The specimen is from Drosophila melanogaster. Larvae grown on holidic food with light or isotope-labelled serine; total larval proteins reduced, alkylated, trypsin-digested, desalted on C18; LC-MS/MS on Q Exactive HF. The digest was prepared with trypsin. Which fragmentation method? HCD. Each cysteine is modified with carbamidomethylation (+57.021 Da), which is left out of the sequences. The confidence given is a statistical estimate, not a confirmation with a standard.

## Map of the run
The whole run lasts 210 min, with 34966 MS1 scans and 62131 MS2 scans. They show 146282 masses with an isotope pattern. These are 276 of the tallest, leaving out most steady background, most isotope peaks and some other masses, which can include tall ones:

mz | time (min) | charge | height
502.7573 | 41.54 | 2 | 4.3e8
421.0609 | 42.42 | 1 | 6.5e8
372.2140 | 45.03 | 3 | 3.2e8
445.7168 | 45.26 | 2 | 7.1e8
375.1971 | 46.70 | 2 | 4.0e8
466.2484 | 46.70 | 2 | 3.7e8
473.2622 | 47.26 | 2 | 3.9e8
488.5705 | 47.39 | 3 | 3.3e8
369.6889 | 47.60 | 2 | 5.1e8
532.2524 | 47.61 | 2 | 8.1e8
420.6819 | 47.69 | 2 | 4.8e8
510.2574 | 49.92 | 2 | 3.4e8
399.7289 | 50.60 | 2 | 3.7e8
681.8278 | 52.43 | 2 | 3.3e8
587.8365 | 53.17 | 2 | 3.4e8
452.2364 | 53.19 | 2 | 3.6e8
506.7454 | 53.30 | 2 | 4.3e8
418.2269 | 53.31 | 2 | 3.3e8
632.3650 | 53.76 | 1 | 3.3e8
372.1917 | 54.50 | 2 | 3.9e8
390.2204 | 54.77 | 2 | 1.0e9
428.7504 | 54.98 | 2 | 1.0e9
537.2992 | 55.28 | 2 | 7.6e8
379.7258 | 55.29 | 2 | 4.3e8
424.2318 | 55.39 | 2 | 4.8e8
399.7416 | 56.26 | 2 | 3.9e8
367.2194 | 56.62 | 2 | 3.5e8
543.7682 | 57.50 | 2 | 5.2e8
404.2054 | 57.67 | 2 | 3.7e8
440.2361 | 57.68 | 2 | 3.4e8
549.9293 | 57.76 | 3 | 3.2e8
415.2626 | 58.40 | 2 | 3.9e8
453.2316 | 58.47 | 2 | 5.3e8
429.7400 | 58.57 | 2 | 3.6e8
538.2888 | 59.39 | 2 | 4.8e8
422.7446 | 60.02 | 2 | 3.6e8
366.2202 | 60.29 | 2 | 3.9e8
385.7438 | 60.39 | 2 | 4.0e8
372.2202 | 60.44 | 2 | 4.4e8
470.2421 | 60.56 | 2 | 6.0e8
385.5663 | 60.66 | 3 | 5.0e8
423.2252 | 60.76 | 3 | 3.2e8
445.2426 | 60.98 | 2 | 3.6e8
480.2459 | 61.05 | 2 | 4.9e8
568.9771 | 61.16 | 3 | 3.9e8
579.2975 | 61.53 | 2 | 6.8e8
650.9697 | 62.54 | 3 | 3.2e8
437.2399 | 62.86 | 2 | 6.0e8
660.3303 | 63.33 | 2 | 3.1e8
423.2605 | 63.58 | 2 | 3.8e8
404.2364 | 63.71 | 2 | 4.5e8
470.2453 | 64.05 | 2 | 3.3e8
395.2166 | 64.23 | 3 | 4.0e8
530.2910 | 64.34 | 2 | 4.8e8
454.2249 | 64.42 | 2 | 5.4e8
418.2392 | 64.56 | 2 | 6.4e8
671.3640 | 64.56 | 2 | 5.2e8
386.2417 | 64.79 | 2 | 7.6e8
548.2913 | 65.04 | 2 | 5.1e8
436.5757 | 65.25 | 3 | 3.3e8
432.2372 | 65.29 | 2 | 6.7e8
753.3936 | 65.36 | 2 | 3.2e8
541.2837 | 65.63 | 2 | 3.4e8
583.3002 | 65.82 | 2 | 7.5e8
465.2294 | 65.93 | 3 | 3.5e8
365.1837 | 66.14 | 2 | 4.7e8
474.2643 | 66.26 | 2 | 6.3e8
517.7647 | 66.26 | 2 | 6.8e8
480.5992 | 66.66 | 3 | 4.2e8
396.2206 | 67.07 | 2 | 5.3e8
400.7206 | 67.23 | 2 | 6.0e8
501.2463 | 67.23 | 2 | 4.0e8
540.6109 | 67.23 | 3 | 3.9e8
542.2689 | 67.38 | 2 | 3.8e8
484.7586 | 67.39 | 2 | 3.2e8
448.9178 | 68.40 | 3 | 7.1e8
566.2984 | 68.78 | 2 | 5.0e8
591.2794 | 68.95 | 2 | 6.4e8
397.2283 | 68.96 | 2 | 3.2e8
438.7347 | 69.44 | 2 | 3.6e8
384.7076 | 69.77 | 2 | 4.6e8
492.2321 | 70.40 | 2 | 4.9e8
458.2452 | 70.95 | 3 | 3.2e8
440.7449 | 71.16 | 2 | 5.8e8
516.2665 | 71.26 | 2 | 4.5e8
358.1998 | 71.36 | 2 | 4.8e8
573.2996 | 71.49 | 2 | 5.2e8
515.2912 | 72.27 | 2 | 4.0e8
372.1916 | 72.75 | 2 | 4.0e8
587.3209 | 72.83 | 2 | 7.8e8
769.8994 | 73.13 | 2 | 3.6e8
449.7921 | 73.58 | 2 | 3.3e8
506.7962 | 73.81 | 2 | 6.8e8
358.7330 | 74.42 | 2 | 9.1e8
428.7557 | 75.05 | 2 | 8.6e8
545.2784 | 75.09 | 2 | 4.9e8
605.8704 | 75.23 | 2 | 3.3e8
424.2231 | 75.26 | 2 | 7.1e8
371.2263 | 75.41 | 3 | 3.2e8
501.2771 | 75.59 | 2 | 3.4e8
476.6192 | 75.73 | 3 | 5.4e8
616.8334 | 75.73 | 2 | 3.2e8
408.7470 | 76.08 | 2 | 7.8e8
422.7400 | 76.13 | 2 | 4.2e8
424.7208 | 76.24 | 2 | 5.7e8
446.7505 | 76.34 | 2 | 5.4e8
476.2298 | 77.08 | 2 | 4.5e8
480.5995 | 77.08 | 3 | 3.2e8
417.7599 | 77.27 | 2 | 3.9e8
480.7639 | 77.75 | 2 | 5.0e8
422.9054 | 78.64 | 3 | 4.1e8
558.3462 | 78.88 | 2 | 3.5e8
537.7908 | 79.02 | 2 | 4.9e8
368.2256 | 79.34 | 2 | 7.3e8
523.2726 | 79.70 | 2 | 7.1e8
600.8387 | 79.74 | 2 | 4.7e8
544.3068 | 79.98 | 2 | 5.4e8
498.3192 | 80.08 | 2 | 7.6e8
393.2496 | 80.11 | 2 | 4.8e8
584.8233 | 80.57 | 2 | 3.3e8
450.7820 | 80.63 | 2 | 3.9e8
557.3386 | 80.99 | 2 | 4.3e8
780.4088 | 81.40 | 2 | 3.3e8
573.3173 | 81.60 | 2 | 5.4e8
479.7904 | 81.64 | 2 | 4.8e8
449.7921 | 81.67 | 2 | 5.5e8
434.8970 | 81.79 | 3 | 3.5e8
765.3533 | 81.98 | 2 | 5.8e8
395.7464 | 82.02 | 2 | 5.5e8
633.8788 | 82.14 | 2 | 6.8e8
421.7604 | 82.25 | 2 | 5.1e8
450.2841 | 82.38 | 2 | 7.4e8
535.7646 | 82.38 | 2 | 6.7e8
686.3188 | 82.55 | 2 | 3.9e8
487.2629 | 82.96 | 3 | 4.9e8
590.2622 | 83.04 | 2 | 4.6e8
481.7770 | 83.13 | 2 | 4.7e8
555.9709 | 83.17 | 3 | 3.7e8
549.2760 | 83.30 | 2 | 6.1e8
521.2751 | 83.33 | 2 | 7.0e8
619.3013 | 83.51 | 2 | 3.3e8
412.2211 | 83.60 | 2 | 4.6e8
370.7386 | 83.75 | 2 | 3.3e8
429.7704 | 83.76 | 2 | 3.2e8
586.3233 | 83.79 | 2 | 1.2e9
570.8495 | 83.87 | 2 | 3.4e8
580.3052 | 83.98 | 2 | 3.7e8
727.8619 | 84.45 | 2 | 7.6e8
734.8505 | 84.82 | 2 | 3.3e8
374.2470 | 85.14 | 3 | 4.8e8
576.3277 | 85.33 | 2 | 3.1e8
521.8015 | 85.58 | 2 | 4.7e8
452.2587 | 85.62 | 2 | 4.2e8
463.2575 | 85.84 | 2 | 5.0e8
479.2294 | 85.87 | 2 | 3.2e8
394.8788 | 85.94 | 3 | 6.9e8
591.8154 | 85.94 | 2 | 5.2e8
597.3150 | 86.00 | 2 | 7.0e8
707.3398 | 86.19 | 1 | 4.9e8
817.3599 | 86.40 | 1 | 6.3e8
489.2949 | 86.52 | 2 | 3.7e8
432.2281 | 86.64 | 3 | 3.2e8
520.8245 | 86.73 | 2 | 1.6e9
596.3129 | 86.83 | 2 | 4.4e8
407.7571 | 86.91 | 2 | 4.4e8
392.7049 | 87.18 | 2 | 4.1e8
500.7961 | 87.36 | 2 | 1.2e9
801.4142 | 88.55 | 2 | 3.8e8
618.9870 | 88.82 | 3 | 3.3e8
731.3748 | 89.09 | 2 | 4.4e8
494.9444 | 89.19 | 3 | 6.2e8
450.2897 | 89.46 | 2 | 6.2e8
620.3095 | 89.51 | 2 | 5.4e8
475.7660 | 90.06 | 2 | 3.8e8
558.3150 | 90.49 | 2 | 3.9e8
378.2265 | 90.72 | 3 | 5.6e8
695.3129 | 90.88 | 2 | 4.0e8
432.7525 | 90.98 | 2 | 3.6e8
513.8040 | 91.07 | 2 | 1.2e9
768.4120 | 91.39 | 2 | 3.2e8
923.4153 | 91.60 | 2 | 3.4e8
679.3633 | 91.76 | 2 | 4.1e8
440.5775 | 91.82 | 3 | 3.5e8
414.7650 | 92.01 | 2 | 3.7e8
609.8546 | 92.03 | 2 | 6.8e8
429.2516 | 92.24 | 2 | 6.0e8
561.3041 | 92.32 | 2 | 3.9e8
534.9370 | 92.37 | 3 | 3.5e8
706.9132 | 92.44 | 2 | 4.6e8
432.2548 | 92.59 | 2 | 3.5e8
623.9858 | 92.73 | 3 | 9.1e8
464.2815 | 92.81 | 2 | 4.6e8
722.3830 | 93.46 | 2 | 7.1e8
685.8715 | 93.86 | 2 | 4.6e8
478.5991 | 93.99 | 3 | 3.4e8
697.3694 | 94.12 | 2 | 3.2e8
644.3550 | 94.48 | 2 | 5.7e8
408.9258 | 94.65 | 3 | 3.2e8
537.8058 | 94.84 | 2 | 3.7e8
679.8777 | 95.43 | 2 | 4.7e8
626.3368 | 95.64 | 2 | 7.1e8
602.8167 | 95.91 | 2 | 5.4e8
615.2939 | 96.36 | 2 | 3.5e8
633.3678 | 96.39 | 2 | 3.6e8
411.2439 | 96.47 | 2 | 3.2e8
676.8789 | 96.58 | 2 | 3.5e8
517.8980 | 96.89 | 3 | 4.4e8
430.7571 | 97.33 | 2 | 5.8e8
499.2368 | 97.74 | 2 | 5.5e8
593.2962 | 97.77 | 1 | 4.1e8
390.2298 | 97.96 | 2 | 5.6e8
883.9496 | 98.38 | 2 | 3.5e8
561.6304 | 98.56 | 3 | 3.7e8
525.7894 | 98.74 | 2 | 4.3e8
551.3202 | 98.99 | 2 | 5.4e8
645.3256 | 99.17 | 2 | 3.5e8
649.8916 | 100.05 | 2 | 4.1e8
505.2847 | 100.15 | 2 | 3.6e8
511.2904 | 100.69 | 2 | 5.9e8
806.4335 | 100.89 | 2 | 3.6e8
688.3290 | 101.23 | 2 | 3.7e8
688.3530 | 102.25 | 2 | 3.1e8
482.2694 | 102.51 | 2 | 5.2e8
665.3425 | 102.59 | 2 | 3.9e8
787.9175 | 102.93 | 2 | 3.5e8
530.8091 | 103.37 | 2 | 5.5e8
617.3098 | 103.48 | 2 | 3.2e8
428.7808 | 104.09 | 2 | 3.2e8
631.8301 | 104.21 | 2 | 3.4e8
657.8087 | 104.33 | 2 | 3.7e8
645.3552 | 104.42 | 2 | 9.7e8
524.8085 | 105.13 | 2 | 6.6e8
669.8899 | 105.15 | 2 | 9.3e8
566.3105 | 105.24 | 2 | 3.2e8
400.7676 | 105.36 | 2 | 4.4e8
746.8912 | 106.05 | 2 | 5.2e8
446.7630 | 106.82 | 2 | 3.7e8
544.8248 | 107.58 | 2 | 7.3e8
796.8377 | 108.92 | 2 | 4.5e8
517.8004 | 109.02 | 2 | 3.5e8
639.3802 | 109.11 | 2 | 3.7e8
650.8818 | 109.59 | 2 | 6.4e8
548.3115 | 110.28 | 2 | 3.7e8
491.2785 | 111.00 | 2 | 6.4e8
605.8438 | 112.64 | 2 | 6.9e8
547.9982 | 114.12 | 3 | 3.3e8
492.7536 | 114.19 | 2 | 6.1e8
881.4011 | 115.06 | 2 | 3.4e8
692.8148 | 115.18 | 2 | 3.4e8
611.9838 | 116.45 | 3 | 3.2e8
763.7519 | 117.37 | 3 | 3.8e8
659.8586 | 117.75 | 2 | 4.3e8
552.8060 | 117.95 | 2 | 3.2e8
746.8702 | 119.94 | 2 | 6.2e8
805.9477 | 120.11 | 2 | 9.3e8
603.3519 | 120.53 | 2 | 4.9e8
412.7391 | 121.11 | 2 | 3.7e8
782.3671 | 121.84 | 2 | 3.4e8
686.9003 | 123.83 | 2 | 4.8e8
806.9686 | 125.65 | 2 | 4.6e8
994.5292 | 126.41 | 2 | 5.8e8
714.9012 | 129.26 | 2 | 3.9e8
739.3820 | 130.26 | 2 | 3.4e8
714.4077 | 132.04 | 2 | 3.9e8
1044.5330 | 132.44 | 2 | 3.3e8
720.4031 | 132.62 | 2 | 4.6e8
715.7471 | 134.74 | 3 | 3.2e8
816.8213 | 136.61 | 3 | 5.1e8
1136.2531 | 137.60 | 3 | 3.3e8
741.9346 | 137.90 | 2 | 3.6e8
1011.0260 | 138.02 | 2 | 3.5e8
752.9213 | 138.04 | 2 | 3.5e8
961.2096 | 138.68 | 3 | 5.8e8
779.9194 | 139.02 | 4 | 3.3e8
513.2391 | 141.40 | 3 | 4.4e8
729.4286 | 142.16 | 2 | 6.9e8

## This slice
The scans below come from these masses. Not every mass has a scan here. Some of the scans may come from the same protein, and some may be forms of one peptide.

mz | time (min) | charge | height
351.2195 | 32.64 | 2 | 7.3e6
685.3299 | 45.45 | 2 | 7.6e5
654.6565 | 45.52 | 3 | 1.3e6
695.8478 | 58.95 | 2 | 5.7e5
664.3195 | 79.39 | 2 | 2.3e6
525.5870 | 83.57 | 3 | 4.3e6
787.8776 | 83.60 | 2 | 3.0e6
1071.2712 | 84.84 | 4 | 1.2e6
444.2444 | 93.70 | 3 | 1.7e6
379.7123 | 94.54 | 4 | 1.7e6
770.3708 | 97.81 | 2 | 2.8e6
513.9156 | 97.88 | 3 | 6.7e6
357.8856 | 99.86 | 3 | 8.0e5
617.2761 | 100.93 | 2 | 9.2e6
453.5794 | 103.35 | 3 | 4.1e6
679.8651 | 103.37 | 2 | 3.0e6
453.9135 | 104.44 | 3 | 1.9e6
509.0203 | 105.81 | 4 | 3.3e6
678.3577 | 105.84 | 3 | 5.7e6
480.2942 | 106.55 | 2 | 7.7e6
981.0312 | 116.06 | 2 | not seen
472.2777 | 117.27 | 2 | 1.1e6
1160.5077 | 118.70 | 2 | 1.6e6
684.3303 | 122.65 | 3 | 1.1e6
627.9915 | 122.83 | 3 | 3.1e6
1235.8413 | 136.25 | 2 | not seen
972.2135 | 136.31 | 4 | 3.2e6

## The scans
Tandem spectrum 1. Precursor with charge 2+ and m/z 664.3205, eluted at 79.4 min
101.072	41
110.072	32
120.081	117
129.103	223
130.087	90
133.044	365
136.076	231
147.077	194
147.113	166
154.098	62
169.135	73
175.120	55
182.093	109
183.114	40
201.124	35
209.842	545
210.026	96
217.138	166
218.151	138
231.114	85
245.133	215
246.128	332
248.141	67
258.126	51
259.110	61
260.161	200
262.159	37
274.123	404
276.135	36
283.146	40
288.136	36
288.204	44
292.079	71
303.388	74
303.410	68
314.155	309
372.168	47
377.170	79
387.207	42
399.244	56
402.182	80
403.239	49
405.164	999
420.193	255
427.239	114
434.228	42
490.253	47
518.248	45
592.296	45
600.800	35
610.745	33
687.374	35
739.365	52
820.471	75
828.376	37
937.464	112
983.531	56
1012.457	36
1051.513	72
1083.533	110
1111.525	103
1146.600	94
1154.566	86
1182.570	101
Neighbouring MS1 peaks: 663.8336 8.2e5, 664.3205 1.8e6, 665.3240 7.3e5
Annotated peaks: [(147.113, "y1+"), (218.151, "y2+"), (434.228, "y4+"), (592.296, "y6+"), (739.365, "y7+"), (937.464, "y9+"), (1051.513, "y10+"), (276.135, "b2+"), (129.103, "y1-H2O+"), (130.087, "y1-NH3+"), (201.124, "y2-NH3+"), (288.136, "y6-NH3++"), (258.126, "b2-H2O+"), (259.110, "b2-NH3+"), (372.168, "b3-H2O+"), (101.072, "a1+"), (248.141, "a2+"), (120.081, "F immonium")]
Leading candidate: QFNPTFSASEAK picked at isotope +1 - highly likely, 90%

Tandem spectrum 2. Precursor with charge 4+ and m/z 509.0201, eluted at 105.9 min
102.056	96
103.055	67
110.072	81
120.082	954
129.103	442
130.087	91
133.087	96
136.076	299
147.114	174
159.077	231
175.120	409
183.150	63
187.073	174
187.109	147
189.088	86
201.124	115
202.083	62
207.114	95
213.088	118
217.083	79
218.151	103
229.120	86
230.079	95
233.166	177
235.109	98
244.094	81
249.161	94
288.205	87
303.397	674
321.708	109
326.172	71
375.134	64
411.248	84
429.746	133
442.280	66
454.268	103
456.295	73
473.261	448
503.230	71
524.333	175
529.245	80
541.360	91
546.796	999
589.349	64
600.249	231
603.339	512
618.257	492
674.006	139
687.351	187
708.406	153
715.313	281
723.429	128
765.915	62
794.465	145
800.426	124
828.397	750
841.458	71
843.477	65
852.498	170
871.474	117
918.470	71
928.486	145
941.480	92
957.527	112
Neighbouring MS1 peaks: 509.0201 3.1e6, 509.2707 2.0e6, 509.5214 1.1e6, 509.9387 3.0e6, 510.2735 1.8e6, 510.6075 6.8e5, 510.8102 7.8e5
Annotated peaks: [(175.120, "y1+"), (541.360, "y4+"), (321.708, "y5++"), (429.746, "y7++"), (473.261, "y8++"), (546.796, "y9++"), (603.339, "y10++"), (708.406, "y12++"), (765.915, "y13++"), (187.073, "b2+"), (244.094, "b3+"), (375.134, "b4+"), (503.230, "b5+"), (618.257, "b6+"), (715.313, "b7+"), (828.397, "b8+"), (941.480, "b9+"), (524.333, "y4-NH3+"), (841.458, "y7-NH3+"), (928.486, "y8-NH3+"), (600.249, "b6-H2O+"), (159.077, "a2+"), (189.088, "internal SE-CO"), (207.114, "internal FS-CO"), (213.088, "internal DP"), (217.083, "internal SE"), (235.109, "internal FS"), (326.172, "internal DPL"), (454.268, "internal KDPL"), (102.056, "E immonium"), (120.082, "F immonium")]
Leading candidate: DAGMKDPLIFSSETPLRR - almost certain, 99%
Probably mixed in: NDLDLYANVVHVR (3+), giving b2+ 230.079, y3+ 411.248, y6+ 723.429, y7+ 794.465, y8+ 957.527

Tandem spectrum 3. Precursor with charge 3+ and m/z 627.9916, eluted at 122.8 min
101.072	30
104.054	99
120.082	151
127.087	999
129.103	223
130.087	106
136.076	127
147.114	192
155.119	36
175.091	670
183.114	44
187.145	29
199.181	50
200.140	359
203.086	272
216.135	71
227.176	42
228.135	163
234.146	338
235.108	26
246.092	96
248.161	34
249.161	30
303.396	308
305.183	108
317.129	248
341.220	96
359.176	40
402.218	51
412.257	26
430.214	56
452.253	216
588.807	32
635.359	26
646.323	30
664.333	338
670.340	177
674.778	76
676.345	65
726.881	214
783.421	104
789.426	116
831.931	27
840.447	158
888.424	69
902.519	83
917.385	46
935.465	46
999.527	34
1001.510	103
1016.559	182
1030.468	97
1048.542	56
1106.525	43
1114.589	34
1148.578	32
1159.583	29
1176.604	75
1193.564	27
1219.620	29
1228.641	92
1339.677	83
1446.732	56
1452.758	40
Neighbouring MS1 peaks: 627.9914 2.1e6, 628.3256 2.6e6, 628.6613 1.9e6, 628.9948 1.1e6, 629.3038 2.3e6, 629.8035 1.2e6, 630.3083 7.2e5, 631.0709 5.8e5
Annotated peaks: [(147.114, "y1+"), (234.146, "y2+"), (305.183, "y3+"), (452.253, "y4+"), (664.333, "y6+"), (935.465, "y8+"), (1048.542, "y9+"), (1176.604, "y10+"), (588.807, "y10++"), (1339.677, "y11+"), (670.340, "y11++"), (1452.758, "y12+"), (726.881, "y12++"), (783.421, "y13++"), (840.447, "y14++"), (203.086, "b2+"), (317.129, "b3+"), (430.214, "b4+"), (129.103, "y1-H2O+"), (130.087, "y1-NH3+"), (216.135, "y2-H2O+"), (646.323, "y6-H2O+"), (1159.583, "y10-NH3+"), (831.931, "y14-NH3++"), (175.091, "a2+"), (402.218, "a4+"), (199.181, "internal LL-CO"), (200.140, "internal NL-CO"), (227.176, "internal LL"), (228.135, "internal NL"), (246.092, "internal MN"), (341.220, "internal NLL"), (359.176, "internal MNL"), (101.072, "Q immonium"), (104.054, "M immonium"), (120.082, "F immonium"), (136.076, "Y immonium")]
Leading candidate: AMNLLYQLRDPDFASK - almost certain, 99%

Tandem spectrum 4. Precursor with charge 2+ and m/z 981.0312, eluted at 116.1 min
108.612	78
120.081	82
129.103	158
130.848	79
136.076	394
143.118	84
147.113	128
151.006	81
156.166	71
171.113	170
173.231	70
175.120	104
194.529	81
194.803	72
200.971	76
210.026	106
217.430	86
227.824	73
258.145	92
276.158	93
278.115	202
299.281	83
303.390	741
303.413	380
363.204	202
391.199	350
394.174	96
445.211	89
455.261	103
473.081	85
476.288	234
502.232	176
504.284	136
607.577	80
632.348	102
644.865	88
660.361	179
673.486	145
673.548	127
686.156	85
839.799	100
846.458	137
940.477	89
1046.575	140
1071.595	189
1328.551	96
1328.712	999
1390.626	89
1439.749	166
Annotated peaks: [(147.113, "y1+"), (276.158, "y2+"), (660.361, "y6+"), (846.458, "y8+"), (1046.575, "y10+"), (1328.712, "y13+"), (171.113, "b2+"), (391.199, "b4+"), (504.284, "b5+"), (632.348, "b6+"), (129.103, "y1-H2O+"), (258.145, "y2-H2O+"), (1439.749, "y14-NH3+"), (143.118, "a2+"), (363.204, "a4+"), (476.288, "a5+"), (278.115, "internal GYG"), (136.076, "Y immonium")]
Leading candidate: IGYGIQPGQSLSVAEAIEK picked at isotope +1 - almost certain, 99%

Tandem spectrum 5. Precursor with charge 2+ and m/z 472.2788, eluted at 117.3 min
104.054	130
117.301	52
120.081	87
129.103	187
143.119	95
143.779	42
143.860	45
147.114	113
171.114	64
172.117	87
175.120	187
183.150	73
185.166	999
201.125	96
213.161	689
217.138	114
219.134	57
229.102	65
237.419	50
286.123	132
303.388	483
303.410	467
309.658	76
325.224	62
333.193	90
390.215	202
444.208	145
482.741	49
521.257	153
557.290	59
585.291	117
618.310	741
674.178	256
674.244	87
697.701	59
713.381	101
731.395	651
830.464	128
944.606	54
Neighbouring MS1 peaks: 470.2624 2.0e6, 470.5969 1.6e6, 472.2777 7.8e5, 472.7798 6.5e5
Annotated peaks: [(147.114, "y1+"), (333.193, "y2+"), (390.215, "y3+"), (521.257, "y4+"), (618.310, "y5+"), (309.658, "y5++"), (731.395, "y6+"), (830.464, "y7+"), (213.161, "b2+"), (129.103, "y1-H2O+"), (185.166, "a2+"), (229.102, "internal PM"), (286.123, "internal PMG"), (104.054, "M immonium")]
Leading candidate: LVLPMGWK - almost certain, 99%

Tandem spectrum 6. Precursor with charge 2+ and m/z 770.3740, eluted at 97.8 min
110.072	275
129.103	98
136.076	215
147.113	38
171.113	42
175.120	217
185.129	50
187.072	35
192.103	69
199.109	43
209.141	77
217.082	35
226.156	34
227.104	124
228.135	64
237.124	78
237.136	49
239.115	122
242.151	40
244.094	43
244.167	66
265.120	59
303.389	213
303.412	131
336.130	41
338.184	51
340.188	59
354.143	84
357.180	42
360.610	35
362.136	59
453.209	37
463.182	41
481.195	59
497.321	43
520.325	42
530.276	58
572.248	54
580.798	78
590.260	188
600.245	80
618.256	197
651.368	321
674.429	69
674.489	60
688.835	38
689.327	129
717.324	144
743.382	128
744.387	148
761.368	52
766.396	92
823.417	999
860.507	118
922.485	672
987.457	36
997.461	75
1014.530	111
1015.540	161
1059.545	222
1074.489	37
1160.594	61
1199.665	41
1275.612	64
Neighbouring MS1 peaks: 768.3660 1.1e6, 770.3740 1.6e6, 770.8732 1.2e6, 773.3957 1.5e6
Annotated peaks: [(175.120, "y1+"), (520.325, "y4+"), (651.368, "y5+"), (766.396, "y6+"), (823.417, "y7+"), (922.485, "y8+"), (1059.545, "y9+"), (530.276, "y9++"), (1160.594, "y10+"), (580.798, "y10++"), (1275.612, "y11+"), (688.835, "y12++"), (265.120, "b2+"), (481.195, "b4+"), (618.256, "b5+"), (717.324, "b6+"), (362.136, "b3-H2O+"), (463.182, "b4-H2O+"), (600.245, "b5-H2O+"), (237.124, "a2+"), (590.260, "a5+"), (689.327, "a6+"), (761.368, "p-H2O++"), (209.141, "internal HV-CO"), (217.082, "internal TD"), (237.136, "internal HV"), (239.115, "internal TH"), (336.130, "internal DTH-H2O"), (338.184, "internal THV"), (354.143, "internal DTH"), (453.209, "internal DTHV"), (110.072, "H immonium"), (136.076, "Y immonium")]
Leading candidate: YTDTHVGDMFVVR - almost certain, 99%

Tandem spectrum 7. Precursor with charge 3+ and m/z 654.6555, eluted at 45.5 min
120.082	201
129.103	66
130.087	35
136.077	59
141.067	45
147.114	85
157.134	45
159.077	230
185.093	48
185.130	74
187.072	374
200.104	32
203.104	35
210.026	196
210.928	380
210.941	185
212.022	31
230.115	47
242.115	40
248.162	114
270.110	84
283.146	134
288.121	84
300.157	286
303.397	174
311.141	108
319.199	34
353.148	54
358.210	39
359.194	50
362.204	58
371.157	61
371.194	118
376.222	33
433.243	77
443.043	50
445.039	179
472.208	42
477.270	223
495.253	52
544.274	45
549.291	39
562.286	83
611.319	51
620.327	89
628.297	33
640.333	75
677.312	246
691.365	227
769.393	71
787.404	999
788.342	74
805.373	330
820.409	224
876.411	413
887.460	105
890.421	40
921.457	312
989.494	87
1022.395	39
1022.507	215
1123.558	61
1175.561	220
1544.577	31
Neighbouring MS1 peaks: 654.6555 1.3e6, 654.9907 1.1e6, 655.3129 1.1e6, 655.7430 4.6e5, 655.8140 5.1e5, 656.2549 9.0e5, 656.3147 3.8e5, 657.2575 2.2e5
Annotated peaks: [(147.114, "y1+"), (376.222, "y3+"), (477.270, "y4+"), (989.494, "y9+"), (495.253, "y9++"), (187.072, "b2+"), (129.103, "y1-H2O+"), (130.087, "y1-NH3+"), (358.210, "y3-H2O+"), (359.194, "y3-NH3+"), (159.077, "a2+")]
Leading candidate: EGSVRDLESPNETATTQK - more likely than not, 75%; or none of these - less likely, 25%
Probably mixed in: DATTTEAATETAK (2+), giving b3+ 288.121, y3+ 319.199, y5+ 549.291, y6+ 620.327, y7+ 691.365, y8+ 820.409, y9+ 921.457, y10+ 1022.507, y11+ 1123.558

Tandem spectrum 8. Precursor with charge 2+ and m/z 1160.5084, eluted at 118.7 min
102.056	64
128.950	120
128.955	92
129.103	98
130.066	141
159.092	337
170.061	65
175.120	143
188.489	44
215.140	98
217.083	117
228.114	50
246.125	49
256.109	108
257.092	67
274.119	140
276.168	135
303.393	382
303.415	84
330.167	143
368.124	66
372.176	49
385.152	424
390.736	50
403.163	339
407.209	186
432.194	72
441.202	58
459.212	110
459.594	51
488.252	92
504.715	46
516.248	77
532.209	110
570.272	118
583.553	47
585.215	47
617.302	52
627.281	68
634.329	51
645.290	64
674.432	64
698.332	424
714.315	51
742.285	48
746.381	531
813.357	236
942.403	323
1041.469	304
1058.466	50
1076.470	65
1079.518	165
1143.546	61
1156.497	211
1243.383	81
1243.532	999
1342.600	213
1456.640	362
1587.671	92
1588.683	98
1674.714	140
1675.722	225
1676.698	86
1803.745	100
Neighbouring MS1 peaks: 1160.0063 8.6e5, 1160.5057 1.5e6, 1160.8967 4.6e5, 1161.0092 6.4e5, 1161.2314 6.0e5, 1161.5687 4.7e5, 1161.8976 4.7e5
Annotated peaks: no assignments
Leading candidate: no peptide assigned

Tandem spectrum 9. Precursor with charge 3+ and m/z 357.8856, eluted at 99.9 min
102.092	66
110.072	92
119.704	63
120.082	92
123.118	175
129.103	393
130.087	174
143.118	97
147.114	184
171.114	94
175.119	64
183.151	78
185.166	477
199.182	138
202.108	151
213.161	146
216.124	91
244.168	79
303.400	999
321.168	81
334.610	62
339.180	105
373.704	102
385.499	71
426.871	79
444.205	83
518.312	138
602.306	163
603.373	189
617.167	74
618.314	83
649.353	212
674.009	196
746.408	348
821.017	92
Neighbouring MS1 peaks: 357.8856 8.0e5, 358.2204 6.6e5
Relative to scan 5, this peptide measures about 128.09 Da heavier. The peaks in common include that scan's b2+ and y1+. Moved by the same mass, divided by the ion's charge: scan 5's y3+ to 518.312 (y4+ here), y4+ to 649.353 (y5+ here), y5+ to 746.408 (y6+ here), y5++ to 373.704 (y6++ here).
Annotated peaks: [(147.114, "y1+"), (518.312, "y4+"), (649.353, "y5+"), (746.408, "y6+"), (373.704, "y6++"), (213.161, "b2+"), (129.103, "y1-H2O+"), (130.087, "y1-NH3+"), (185.166, "a2+")]
Leading candidate: LVLPMGWKK - almost certain, 99%

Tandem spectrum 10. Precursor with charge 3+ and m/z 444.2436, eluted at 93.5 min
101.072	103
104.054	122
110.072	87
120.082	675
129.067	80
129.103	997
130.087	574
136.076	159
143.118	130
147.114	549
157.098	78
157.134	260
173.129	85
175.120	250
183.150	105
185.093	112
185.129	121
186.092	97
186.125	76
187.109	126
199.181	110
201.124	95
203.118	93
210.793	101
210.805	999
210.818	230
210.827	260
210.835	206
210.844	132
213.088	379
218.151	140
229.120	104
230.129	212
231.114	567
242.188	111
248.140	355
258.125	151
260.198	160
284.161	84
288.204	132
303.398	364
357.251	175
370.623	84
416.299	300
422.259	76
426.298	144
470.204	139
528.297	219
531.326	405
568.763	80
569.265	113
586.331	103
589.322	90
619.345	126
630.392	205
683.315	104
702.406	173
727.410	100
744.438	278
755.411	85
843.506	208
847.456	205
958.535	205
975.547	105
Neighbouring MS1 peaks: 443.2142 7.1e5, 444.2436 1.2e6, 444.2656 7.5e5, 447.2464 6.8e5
Annotated peaks: [(175.120, "y1+"), (288.204, "y2+"), (416.299, "y3+"), (531.326, "y4+"), (630.392, "y5+"), (744.438, "y6+"), (843.506, "y7+"), (422.259, "y7++"), (958.535, "y8+"), (528.297, "y9++"), (727.410, "y6-NH3+"), (258.125, "b2-H2O+"), (470.204, "b4-H2O+"), (683.315, "b6-H2O+"), (101.072, "a1+"), (248.140, "a2+"), (120.082, "F immonium")]
Leading candidate: QFPDVNVDKLR - almost certain, 99%

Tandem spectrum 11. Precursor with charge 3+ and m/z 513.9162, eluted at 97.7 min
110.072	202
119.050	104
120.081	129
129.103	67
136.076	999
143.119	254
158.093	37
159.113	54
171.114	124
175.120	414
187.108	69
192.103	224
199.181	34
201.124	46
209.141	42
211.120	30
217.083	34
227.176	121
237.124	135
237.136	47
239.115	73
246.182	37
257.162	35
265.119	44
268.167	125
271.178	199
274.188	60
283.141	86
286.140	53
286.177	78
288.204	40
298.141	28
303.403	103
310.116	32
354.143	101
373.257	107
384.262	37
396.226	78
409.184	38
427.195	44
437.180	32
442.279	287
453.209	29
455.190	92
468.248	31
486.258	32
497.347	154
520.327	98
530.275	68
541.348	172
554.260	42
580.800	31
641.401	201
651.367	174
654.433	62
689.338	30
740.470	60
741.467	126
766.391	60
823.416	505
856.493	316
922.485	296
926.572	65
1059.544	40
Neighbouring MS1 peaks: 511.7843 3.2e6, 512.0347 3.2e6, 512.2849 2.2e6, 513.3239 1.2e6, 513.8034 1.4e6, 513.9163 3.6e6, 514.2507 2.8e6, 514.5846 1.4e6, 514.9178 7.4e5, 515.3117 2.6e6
Same neutral mass as scan 6, at another charge and at about the same time. Recurring here: scan 6's y4+, y5+, y6+, y7+, y8+, y9+, y9++ and y10++.
Annotated peaks: [(175.120, "y1+"), (274.188, "y2+"), (373.257, "y3+"), (520.327, "y4+"), (651.367, "y5+"), (766.391, "y6+"), (823.416, "y7+"), (922.485, "y8+"), (1059.544, "y9+"), (530.275, "y9++"), (580.800, "y10++"), (265.119, "b2+"), (158.093, "y1-NH3+"), (257.162, "y2-NH3+"), (237.124, "a2+"), (209.141, "internal HV-CO"), (211.120, "internal TH-CO"), (217.083, "internal TD"), (237.136, "internal HV"), (239.115, "internal TH"), (354.143, "internal DTH"), (409.184, "internal HVGD"), (453.209, "internal DTHV"), (455.190, "internal TDTH"), (110.072, "H immonium"), (120.081, "F immonium"), (136.076, "Y immonium")]
Leading candidate: YTDTHVGDMFVVR - almost certain, 99%
Probably mixed in: AVDSLVPIGR (2+), giving b2+ 171.114, b3+ 286.140, y4+ 442.279, b5+ 486.258, y5+ 541.348, y6+ 654.433, y7+ 741.467, y8+ 856.493

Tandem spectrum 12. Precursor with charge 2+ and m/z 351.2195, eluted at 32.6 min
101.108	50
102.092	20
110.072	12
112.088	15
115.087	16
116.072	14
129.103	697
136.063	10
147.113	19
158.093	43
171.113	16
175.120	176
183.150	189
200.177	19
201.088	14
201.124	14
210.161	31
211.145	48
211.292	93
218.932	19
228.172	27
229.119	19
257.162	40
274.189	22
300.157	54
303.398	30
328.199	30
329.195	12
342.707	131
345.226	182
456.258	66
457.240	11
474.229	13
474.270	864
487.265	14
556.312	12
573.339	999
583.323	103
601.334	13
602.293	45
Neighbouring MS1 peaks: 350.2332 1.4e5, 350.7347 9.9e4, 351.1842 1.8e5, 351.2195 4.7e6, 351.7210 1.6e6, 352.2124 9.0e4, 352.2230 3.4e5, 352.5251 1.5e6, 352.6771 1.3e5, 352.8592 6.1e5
Annotated peaks: no assignments
Leading candidate: none found

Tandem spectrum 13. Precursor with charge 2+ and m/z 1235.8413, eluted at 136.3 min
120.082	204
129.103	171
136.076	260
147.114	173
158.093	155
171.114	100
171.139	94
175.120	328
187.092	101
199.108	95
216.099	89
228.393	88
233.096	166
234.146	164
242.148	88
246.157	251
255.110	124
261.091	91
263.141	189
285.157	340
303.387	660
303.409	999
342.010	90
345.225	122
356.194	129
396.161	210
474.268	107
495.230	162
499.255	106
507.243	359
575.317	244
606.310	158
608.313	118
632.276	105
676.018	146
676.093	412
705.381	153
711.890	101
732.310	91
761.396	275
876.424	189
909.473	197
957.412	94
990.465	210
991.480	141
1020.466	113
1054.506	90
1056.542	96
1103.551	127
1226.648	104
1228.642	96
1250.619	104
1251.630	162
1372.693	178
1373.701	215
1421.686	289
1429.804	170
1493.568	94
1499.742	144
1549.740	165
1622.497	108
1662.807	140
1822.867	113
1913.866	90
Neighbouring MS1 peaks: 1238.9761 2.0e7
Annotated peaks: no assignments
Leading candidate: none found

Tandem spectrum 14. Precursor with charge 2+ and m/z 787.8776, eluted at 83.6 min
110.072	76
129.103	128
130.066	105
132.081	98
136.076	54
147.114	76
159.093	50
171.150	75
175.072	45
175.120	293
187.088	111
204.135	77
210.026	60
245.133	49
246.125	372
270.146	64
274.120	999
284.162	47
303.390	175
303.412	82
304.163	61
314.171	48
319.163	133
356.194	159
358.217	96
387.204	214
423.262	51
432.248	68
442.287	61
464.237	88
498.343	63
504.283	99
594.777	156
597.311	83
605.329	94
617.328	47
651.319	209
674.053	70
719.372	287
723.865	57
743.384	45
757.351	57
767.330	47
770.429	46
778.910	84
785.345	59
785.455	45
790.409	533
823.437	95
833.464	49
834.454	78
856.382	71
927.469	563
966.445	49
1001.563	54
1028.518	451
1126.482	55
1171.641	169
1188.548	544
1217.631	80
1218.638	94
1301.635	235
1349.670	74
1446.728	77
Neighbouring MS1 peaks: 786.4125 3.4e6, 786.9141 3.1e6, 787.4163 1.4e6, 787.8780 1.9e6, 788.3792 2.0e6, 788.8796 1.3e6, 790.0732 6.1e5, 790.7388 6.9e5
Annotated peaks: [(175.120, "y1+"), (304.163, "y2+"), (504.283, "y4+"), (605.329, "y5+"), (719.372, "y6+"), (790.409, "y7+"), (927.469, "y8+"), (464.237, "y8++"), (1028.518, "y9+"), (1188.548, "y10+"), (594.777, "y10++"), (1301.635, "y11+"), (651.319, "y11++"), (274.120, "b2+"), (387.204, "b3+"), (785.345, "b6+"), (856.382, "b7+"), (767.330, "b6-H2O+"), (246.125, "a2+"), (757.351, "a6+"), (110.072, "H immonium"), (159.093, "W immonium")]
Leading candidate: SWLCTHANTSLER - almost certain, 99%

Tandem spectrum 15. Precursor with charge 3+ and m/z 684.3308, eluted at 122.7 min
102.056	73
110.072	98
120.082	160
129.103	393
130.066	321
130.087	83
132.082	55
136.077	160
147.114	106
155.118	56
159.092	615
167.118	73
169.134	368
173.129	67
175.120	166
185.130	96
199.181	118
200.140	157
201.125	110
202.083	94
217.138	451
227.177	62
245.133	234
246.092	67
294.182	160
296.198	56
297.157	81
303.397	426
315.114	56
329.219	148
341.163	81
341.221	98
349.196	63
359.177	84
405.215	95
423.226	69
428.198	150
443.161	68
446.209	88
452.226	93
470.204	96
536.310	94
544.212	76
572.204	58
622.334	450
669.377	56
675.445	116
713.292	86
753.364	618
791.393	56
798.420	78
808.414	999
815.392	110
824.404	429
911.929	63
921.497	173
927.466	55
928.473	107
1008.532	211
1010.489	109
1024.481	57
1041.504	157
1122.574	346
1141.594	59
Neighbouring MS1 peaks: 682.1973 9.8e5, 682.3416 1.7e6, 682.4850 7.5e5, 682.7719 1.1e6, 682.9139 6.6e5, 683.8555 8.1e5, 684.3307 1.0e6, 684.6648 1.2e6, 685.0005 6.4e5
Annotated peaks: [(147.114, "y1+"), (294.182, "y2+"), (423.226, "y3+"), (536.310, "y4+"), (753.364, "y6+"), (824.404, "y7+"), (1010.489, "y8+"), (329.219, "b3+"), (669.377, "b6+"), (798.420, "b7+"), (927.466, "b8+"), (1041.504, "b9+"), (129.103, "y1-H2O+"), (130.087, "y1-NH3+"), (405.215, "y3-H2O+"), (1024.481, "b9-NH3+"), (341.163, "internal PGW"), (470.204, "internal PGWE"), (713.292, "internal PGWEEN"), (102.056, "E immonium"), (120.082, "F immonium"), (159.092, "W immonium")]
Leading candidate: KVTPGWEENWAGCLEFK - almost certain, 99%
Probably mixed in: LMNSIWGLYNR (2+), giving y1+ 175.120, b2+ 245.133, b3+ 359.177, b4+ 446.209, y3+ 452.226, y5+ 622.334, y6+ 808.414, y7+ 921.497, y8+ 1008.532, y9+ 1122.574

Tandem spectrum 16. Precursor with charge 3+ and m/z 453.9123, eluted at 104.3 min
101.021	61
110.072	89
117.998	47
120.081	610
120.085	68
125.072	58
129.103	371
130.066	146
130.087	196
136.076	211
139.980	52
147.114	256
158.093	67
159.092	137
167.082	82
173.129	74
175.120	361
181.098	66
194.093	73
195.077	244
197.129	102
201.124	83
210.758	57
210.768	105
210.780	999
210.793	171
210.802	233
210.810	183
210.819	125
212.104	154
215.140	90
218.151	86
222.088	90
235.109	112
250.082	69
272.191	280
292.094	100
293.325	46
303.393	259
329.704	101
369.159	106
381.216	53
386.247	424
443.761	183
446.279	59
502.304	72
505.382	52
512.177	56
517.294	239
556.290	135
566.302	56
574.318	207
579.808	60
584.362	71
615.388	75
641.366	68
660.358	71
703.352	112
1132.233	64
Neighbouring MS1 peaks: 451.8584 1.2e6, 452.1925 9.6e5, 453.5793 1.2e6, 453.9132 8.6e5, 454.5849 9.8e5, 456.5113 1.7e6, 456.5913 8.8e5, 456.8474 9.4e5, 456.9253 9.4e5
Annotated peaks: [(175.120, "y1+"), (272.191, "y4++"), (329.704, "y5++"), (386.247, "y6++"), (443.761, "y7++"), (517.294, "y8++"), (574.318, "y9++"), (212.104, "b2+"), (158.093, "y1-NH3+"), (194.093, "b2-H2O+"), (195.077, "b2-NH3+"), (120.081, "F immonium")]
Leading candidate: NPNFDLDVLRR picked at isotope +1 - almost certain, 99%

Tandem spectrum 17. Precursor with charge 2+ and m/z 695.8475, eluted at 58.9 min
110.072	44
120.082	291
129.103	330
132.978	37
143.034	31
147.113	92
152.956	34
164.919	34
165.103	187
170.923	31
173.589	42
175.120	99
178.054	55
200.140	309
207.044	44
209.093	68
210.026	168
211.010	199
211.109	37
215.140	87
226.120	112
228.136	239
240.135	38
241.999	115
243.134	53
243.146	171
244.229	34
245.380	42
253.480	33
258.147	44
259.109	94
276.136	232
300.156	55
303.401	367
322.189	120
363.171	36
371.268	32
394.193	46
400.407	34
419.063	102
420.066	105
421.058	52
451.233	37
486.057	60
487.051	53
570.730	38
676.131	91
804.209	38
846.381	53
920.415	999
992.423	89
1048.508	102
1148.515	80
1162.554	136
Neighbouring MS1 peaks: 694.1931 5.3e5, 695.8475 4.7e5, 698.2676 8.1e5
Annotated peaks: [(175.120, "y1+"), (322.189, "y2+"), (451.233, "y3+"), (920.415, "y7+"), (1048.508, "y8+"), (1162.554, "y9+"), (228.136, "b2+"), (211.109, "b2-NH3+"), (200.140, "a2+"), (120.082, "F immonium")]
Leading candidate: NLNKPENEEFR picked at isotope +1 - almost certain, 99%

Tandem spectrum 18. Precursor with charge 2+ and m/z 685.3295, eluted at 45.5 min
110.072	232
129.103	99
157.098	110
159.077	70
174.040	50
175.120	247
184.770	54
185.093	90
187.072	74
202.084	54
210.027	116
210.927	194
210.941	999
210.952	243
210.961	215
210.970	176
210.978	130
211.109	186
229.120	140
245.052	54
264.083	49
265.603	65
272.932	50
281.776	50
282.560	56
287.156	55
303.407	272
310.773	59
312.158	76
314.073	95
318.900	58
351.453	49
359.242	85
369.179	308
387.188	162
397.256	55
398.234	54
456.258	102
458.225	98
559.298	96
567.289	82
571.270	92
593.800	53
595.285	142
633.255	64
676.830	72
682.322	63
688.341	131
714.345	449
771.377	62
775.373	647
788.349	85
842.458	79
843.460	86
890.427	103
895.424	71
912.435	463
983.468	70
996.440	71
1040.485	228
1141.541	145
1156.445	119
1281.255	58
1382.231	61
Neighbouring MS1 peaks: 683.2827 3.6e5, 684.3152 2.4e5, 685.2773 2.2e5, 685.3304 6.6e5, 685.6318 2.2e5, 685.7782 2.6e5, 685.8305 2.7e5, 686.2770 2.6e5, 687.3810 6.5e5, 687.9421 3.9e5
Annotated peaks: [(175.120, "y1+"), (559.298, "y5+"), (688.341, "y6+"), (775.373, "y7+"), (912.435, "y8+"), (983.468, "y9+"), (1040.485, "y10+"), (1141.541, "y11+"), (571.270, "y11++"), (229.120, "b2+"), (387.188, "b4+"), (458.225, "b5+"), (595.285, "b6+"), (682.322, "b7+"), (996.440, "b10+"), (211.109, "b2-H2O+"), (312.158, "b3-H2O+"), (369.179, "b4-H2O+"), (567.289, "a6+"), (159.077, "internal TG"), (110.072, "H immonium")]
Leading candidate: (+42.01)-SVTGAHSENAAQR - almost certain, 99%

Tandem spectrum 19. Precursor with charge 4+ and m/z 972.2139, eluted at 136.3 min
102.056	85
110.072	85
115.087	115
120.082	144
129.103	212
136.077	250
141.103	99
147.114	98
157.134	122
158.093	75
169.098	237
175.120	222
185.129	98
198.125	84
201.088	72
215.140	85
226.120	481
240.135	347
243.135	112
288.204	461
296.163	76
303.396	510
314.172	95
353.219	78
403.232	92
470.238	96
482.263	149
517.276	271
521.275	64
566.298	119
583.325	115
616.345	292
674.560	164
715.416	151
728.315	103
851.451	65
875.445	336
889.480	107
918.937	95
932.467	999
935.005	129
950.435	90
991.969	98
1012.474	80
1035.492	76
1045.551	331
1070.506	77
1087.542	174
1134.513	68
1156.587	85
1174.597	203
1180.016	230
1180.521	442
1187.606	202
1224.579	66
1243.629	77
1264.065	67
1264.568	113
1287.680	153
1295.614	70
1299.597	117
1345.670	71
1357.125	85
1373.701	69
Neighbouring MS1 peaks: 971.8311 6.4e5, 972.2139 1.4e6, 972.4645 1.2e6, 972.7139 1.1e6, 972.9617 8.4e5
Annotated peaks: [(175.120, "y1+"), (288.204, "y2+"), (403.232, "y3+"), (517.276, "y4+"), (616.345, "y5+"), (715.416, "y6+"), (875.445, "y7+"), (932.467, "y8+"), (1045.551, "y9+"), (1174.597, "y10+"), (1287.680, "y11+"), (470.238, "b5+"), (583.325, "b6+"), (991.969, "b17++"), (1035.492, "b18++"), (1180.016, "b20++"), (1264.065, "b22++"), (1156.587, "y10-H2O+"), (566.298, "b6-NH3+"), (158.093, "a2+"), (1295.614, "p+++"), (141.103, "internal PA-CO"), (157.134, "internal AL-CO"), (169.098, "internal PA"), (185.129, "internal AL"), (215.140, "internal LE-CO"), (240.135, "internal PAA"), (243.135, "internal LE"), (296.163, "internal ALE-H2O"), (314.172, "internal ALE"), (353.219, "internal PAAL"), (482.263, "internal PAALE"), (102.056, "E immonium"), (110.072, "H immonium"), (120.082, "F immonium"), (136.077, "Y immonium"), (1180.521, "b20++ isotope"), (1264.568, "b22++ isotope")]
Leading candidate: NAGNLIPHAQHFQDEYFSCEPAALELGCVVNDIR picked at isotope +1 - almost certain, 99%

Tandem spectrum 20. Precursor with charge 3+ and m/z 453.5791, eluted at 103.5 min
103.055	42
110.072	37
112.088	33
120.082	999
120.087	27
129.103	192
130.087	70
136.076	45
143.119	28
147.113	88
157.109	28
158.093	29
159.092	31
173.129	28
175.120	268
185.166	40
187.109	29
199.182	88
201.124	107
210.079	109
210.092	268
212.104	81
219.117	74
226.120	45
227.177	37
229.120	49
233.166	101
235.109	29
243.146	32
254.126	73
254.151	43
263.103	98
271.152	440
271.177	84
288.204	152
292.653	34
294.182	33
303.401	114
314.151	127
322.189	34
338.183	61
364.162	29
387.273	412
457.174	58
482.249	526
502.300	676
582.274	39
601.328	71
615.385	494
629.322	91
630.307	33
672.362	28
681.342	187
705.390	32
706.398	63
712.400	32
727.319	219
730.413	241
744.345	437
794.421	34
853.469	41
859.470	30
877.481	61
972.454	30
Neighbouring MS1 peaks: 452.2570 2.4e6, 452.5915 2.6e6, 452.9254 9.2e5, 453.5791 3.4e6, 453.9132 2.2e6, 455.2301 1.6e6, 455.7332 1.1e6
Annotated peaks: [(175.120, "y1+"), (288.204, "y2+"), (387.273, "y3+"), (502.300, "y4+"), (615.385, "y5+"), (730.413, "y6+"), (877.481, "y7+"), (271.152, "b2+"), (482.249, "b4+"), (629.322, "b5+"), (744.345, "b6+"), (972.454, "b8+"), (157.109, "y1-H2O+"), (158.093, "y1-NH3+"), (271.177, "y2-NH3+"), (712.400, "y6-H2O+"), (859.470, "y7-H2O+"), (254.126, "b2-NH3+"), (727.319, "b6-NH3+"), (364.162, "b6-NH3++"), (201.124, "internal DL-CO"), (212.104, "internal NP"), (229.120, "internal DL"), (235.109, "internal FD-CO"), (263.103, "internal FD"), (112.088, "R-NH3 immonium"), (120.082, "F immonium")]
Leading candidate: RNPNFDLDVLR - almost certain, 99%

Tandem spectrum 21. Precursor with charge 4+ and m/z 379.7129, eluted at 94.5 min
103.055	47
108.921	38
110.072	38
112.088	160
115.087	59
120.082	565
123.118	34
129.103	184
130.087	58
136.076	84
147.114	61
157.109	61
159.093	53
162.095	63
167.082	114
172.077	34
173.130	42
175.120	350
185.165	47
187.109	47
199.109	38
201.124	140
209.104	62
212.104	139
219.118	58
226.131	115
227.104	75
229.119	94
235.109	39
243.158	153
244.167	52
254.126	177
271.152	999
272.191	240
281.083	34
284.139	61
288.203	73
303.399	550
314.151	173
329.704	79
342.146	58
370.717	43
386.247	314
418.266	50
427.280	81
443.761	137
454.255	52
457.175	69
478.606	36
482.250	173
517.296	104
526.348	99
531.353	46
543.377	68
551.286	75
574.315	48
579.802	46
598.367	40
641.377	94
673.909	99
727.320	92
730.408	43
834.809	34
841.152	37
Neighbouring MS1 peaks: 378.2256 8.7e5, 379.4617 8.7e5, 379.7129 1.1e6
Annotated peaks: [(175.120, "y1+"), (543.377, "y4+"), (272.191, "y4++"), (329.704, "y5++"), (386.247, "y6++"), (443.761, "y7++"), (517.296, "y8++"), (574.315, "y9++"), (271.152, "b2+"), (482.250, "b4+"), (157.109, "y1-H2O+"), (427.280, "y3-NH3+"), (526.348, "y4-NH3+"), (641.377, "y5-NH3+"), (254.126, "b2-NH3+"), (727.320, "b6-NH3+"), (243.158, "a2+"), (454.255, "a4+"), (201.124, "internal DL-CO"), (212.104, "internal NP"), (229.119, "internal DL"), (112.088, "R-NH3 immonium"), (120.082, "F immonium")]
Leading candidate: RNPNFDLDVLRR picked at isotope +1 - almost certain, 99%

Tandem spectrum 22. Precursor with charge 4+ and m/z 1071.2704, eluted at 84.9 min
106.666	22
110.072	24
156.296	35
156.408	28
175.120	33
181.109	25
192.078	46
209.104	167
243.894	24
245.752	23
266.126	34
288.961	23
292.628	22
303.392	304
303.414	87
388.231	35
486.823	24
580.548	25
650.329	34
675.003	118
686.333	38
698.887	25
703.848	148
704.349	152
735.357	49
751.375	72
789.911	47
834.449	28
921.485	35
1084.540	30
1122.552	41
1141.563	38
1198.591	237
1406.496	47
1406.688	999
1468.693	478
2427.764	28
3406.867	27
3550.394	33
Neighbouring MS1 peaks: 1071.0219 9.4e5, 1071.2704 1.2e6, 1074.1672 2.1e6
Annotated peaks: no assignments
Leading candidate: no peptide assigned

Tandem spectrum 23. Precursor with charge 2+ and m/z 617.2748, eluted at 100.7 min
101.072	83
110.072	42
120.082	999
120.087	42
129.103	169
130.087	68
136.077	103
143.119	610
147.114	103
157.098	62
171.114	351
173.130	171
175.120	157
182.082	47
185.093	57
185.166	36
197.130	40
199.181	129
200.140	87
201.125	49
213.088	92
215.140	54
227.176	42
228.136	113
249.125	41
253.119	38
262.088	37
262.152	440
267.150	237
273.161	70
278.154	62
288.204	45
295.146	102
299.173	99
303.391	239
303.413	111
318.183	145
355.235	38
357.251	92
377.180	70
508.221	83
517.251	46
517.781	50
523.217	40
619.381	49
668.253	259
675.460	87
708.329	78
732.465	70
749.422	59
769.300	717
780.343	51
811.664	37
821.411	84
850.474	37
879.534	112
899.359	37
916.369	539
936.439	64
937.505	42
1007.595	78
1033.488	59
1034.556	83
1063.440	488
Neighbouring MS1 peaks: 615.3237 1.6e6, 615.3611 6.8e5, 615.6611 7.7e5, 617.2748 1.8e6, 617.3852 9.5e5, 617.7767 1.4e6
Annotated peaks: [(175.120, "y1+"), (262.152, "y2+"), (377.180, "y3+"), (508.221, "y4+"), (668.253, "y5+"), (769.300, "y6+"), (916.369, "y7+"), (1063.440, "y8+"), (171.114, "b2+"), (318.183, "b3+"), (523.217, "y8-H2O++"), (143.119, "a2+"), (249.125, "internal FT"), (262.088, "internal TC"), (267.150, "internal FF-CO"), (295.146, "internal FF"), (120.082, "F immonium")]
Leading candidate: AVFFTCMDSR - almost certain, 99%

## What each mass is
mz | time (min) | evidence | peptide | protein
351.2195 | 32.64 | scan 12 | no label | -
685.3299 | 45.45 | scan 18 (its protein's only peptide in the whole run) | (+42.01)-SVTGAHSENAAQR | GH08173p (Q0E8E1) (rests on one peptide)
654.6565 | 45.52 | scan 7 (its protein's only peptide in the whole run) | EGSVRDLESPNETATTQK (uncertain) | klar, if the peptide is right (rests on one peptide)
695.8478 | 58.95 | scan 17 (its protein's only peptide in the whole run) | NLNKPENEEFR picked at isotope +1 | GH08173p (Q0E8E1) (rests on one peptide)
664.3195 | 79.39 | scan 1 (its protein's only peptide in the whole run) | QFNPTFSASEAK picked at isotope +1 | PolG1 (rests on one peptide)
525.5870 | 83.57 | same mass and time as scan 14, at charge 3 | SWLCTHANTSLER | CAHbeta
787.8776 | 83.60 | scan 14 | SWLCTHANTSLER | CAHbeta
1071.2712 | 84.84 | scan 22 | no label | -
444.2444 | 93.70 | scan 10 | QFPDVNVDKLR | mRpL47
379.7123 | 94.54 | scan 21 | RNPNFDLDVLRR picked at isotope +1 | mRpL47
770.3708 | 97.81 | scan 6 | YTDTHVGDMFVVR | CAHbeta
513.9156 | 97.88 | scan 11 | YTDTHVGDMFVVR | CAHbeta
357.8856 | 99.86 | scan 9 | LVLPMGWKK | Lsp1alpha
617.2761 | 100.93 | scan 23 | AVFFTCMDSR | CAHbeta
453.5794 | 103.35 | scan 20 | RNPNFDLDVLR | mRpL47
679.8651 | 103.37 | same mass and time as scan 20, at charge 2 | RNPNFDLDVLR | mRpL47
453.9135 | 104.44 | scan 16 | NPNFDLDVLRR picked at isotope +1 | mRpL47
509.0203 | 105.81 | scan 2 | DAGMKDPLIFSSETPLRR | CAHbeta
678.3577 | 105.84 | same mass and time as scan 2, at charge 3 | DAGMKDPLIFSSETPLRR | CAHbeta
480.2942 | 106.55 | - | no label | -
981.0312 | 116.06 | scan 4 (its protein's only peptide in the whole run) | IGYGIQPGQSLSVAEAIEK picked at isotope +1 | PolG1 (rests on one peptide)
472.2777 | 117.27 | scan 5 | LVLPMGWK | Lsp1alpha
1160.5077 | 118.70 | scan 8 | no label | -
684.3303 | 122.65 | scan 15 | KVTPGWEENWAGCLEFK | GstD1
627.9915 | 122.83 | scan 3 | AMNLLYQLRDPDFASK | CAHbeta
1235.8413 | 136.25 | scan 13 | no label | -
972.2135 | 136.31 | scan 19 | NAGNLIPHAQHFQDEYFSCEPAALELGCVVNDIR picked at isotope +1 | CAHbeta

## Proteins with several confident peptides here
- Scans 1 and 4: 2 peptides of DNA polymerase subunit gamma-1, mitochondrial (PolG1, Q27607). These scans cover residues 886-897 and 1112-1130 of its 1145 residues.
- Scans 2, 3, 6, 11, 14, 19 and 23: 6 peptides of Carbonic anhydrase (CAHbeta, Q9VHJ5). These scans cover residues 34-43, 49-95, 107-122, 132-144 and 150-167 of its 255 residues.
- Scans 5 and 9: 2 peptides of Larval serum protein 1 alpha chain (Lsp1alpha, P11995). These scans cover residues 703-711 of its 816 residues.
- Scans 10, 16, 20 and 21: 4 peptides of Large ribosomal subunit protein uL29m (mRpL47, Q8T3V6). These scans cover residues 234-256 of its 271 residues.
- Scans 17 and 18: 2 peptides of GH08173p (AC, Q0E8E1). These scans cover residues 2-14 and 99-109 of its 533 residues.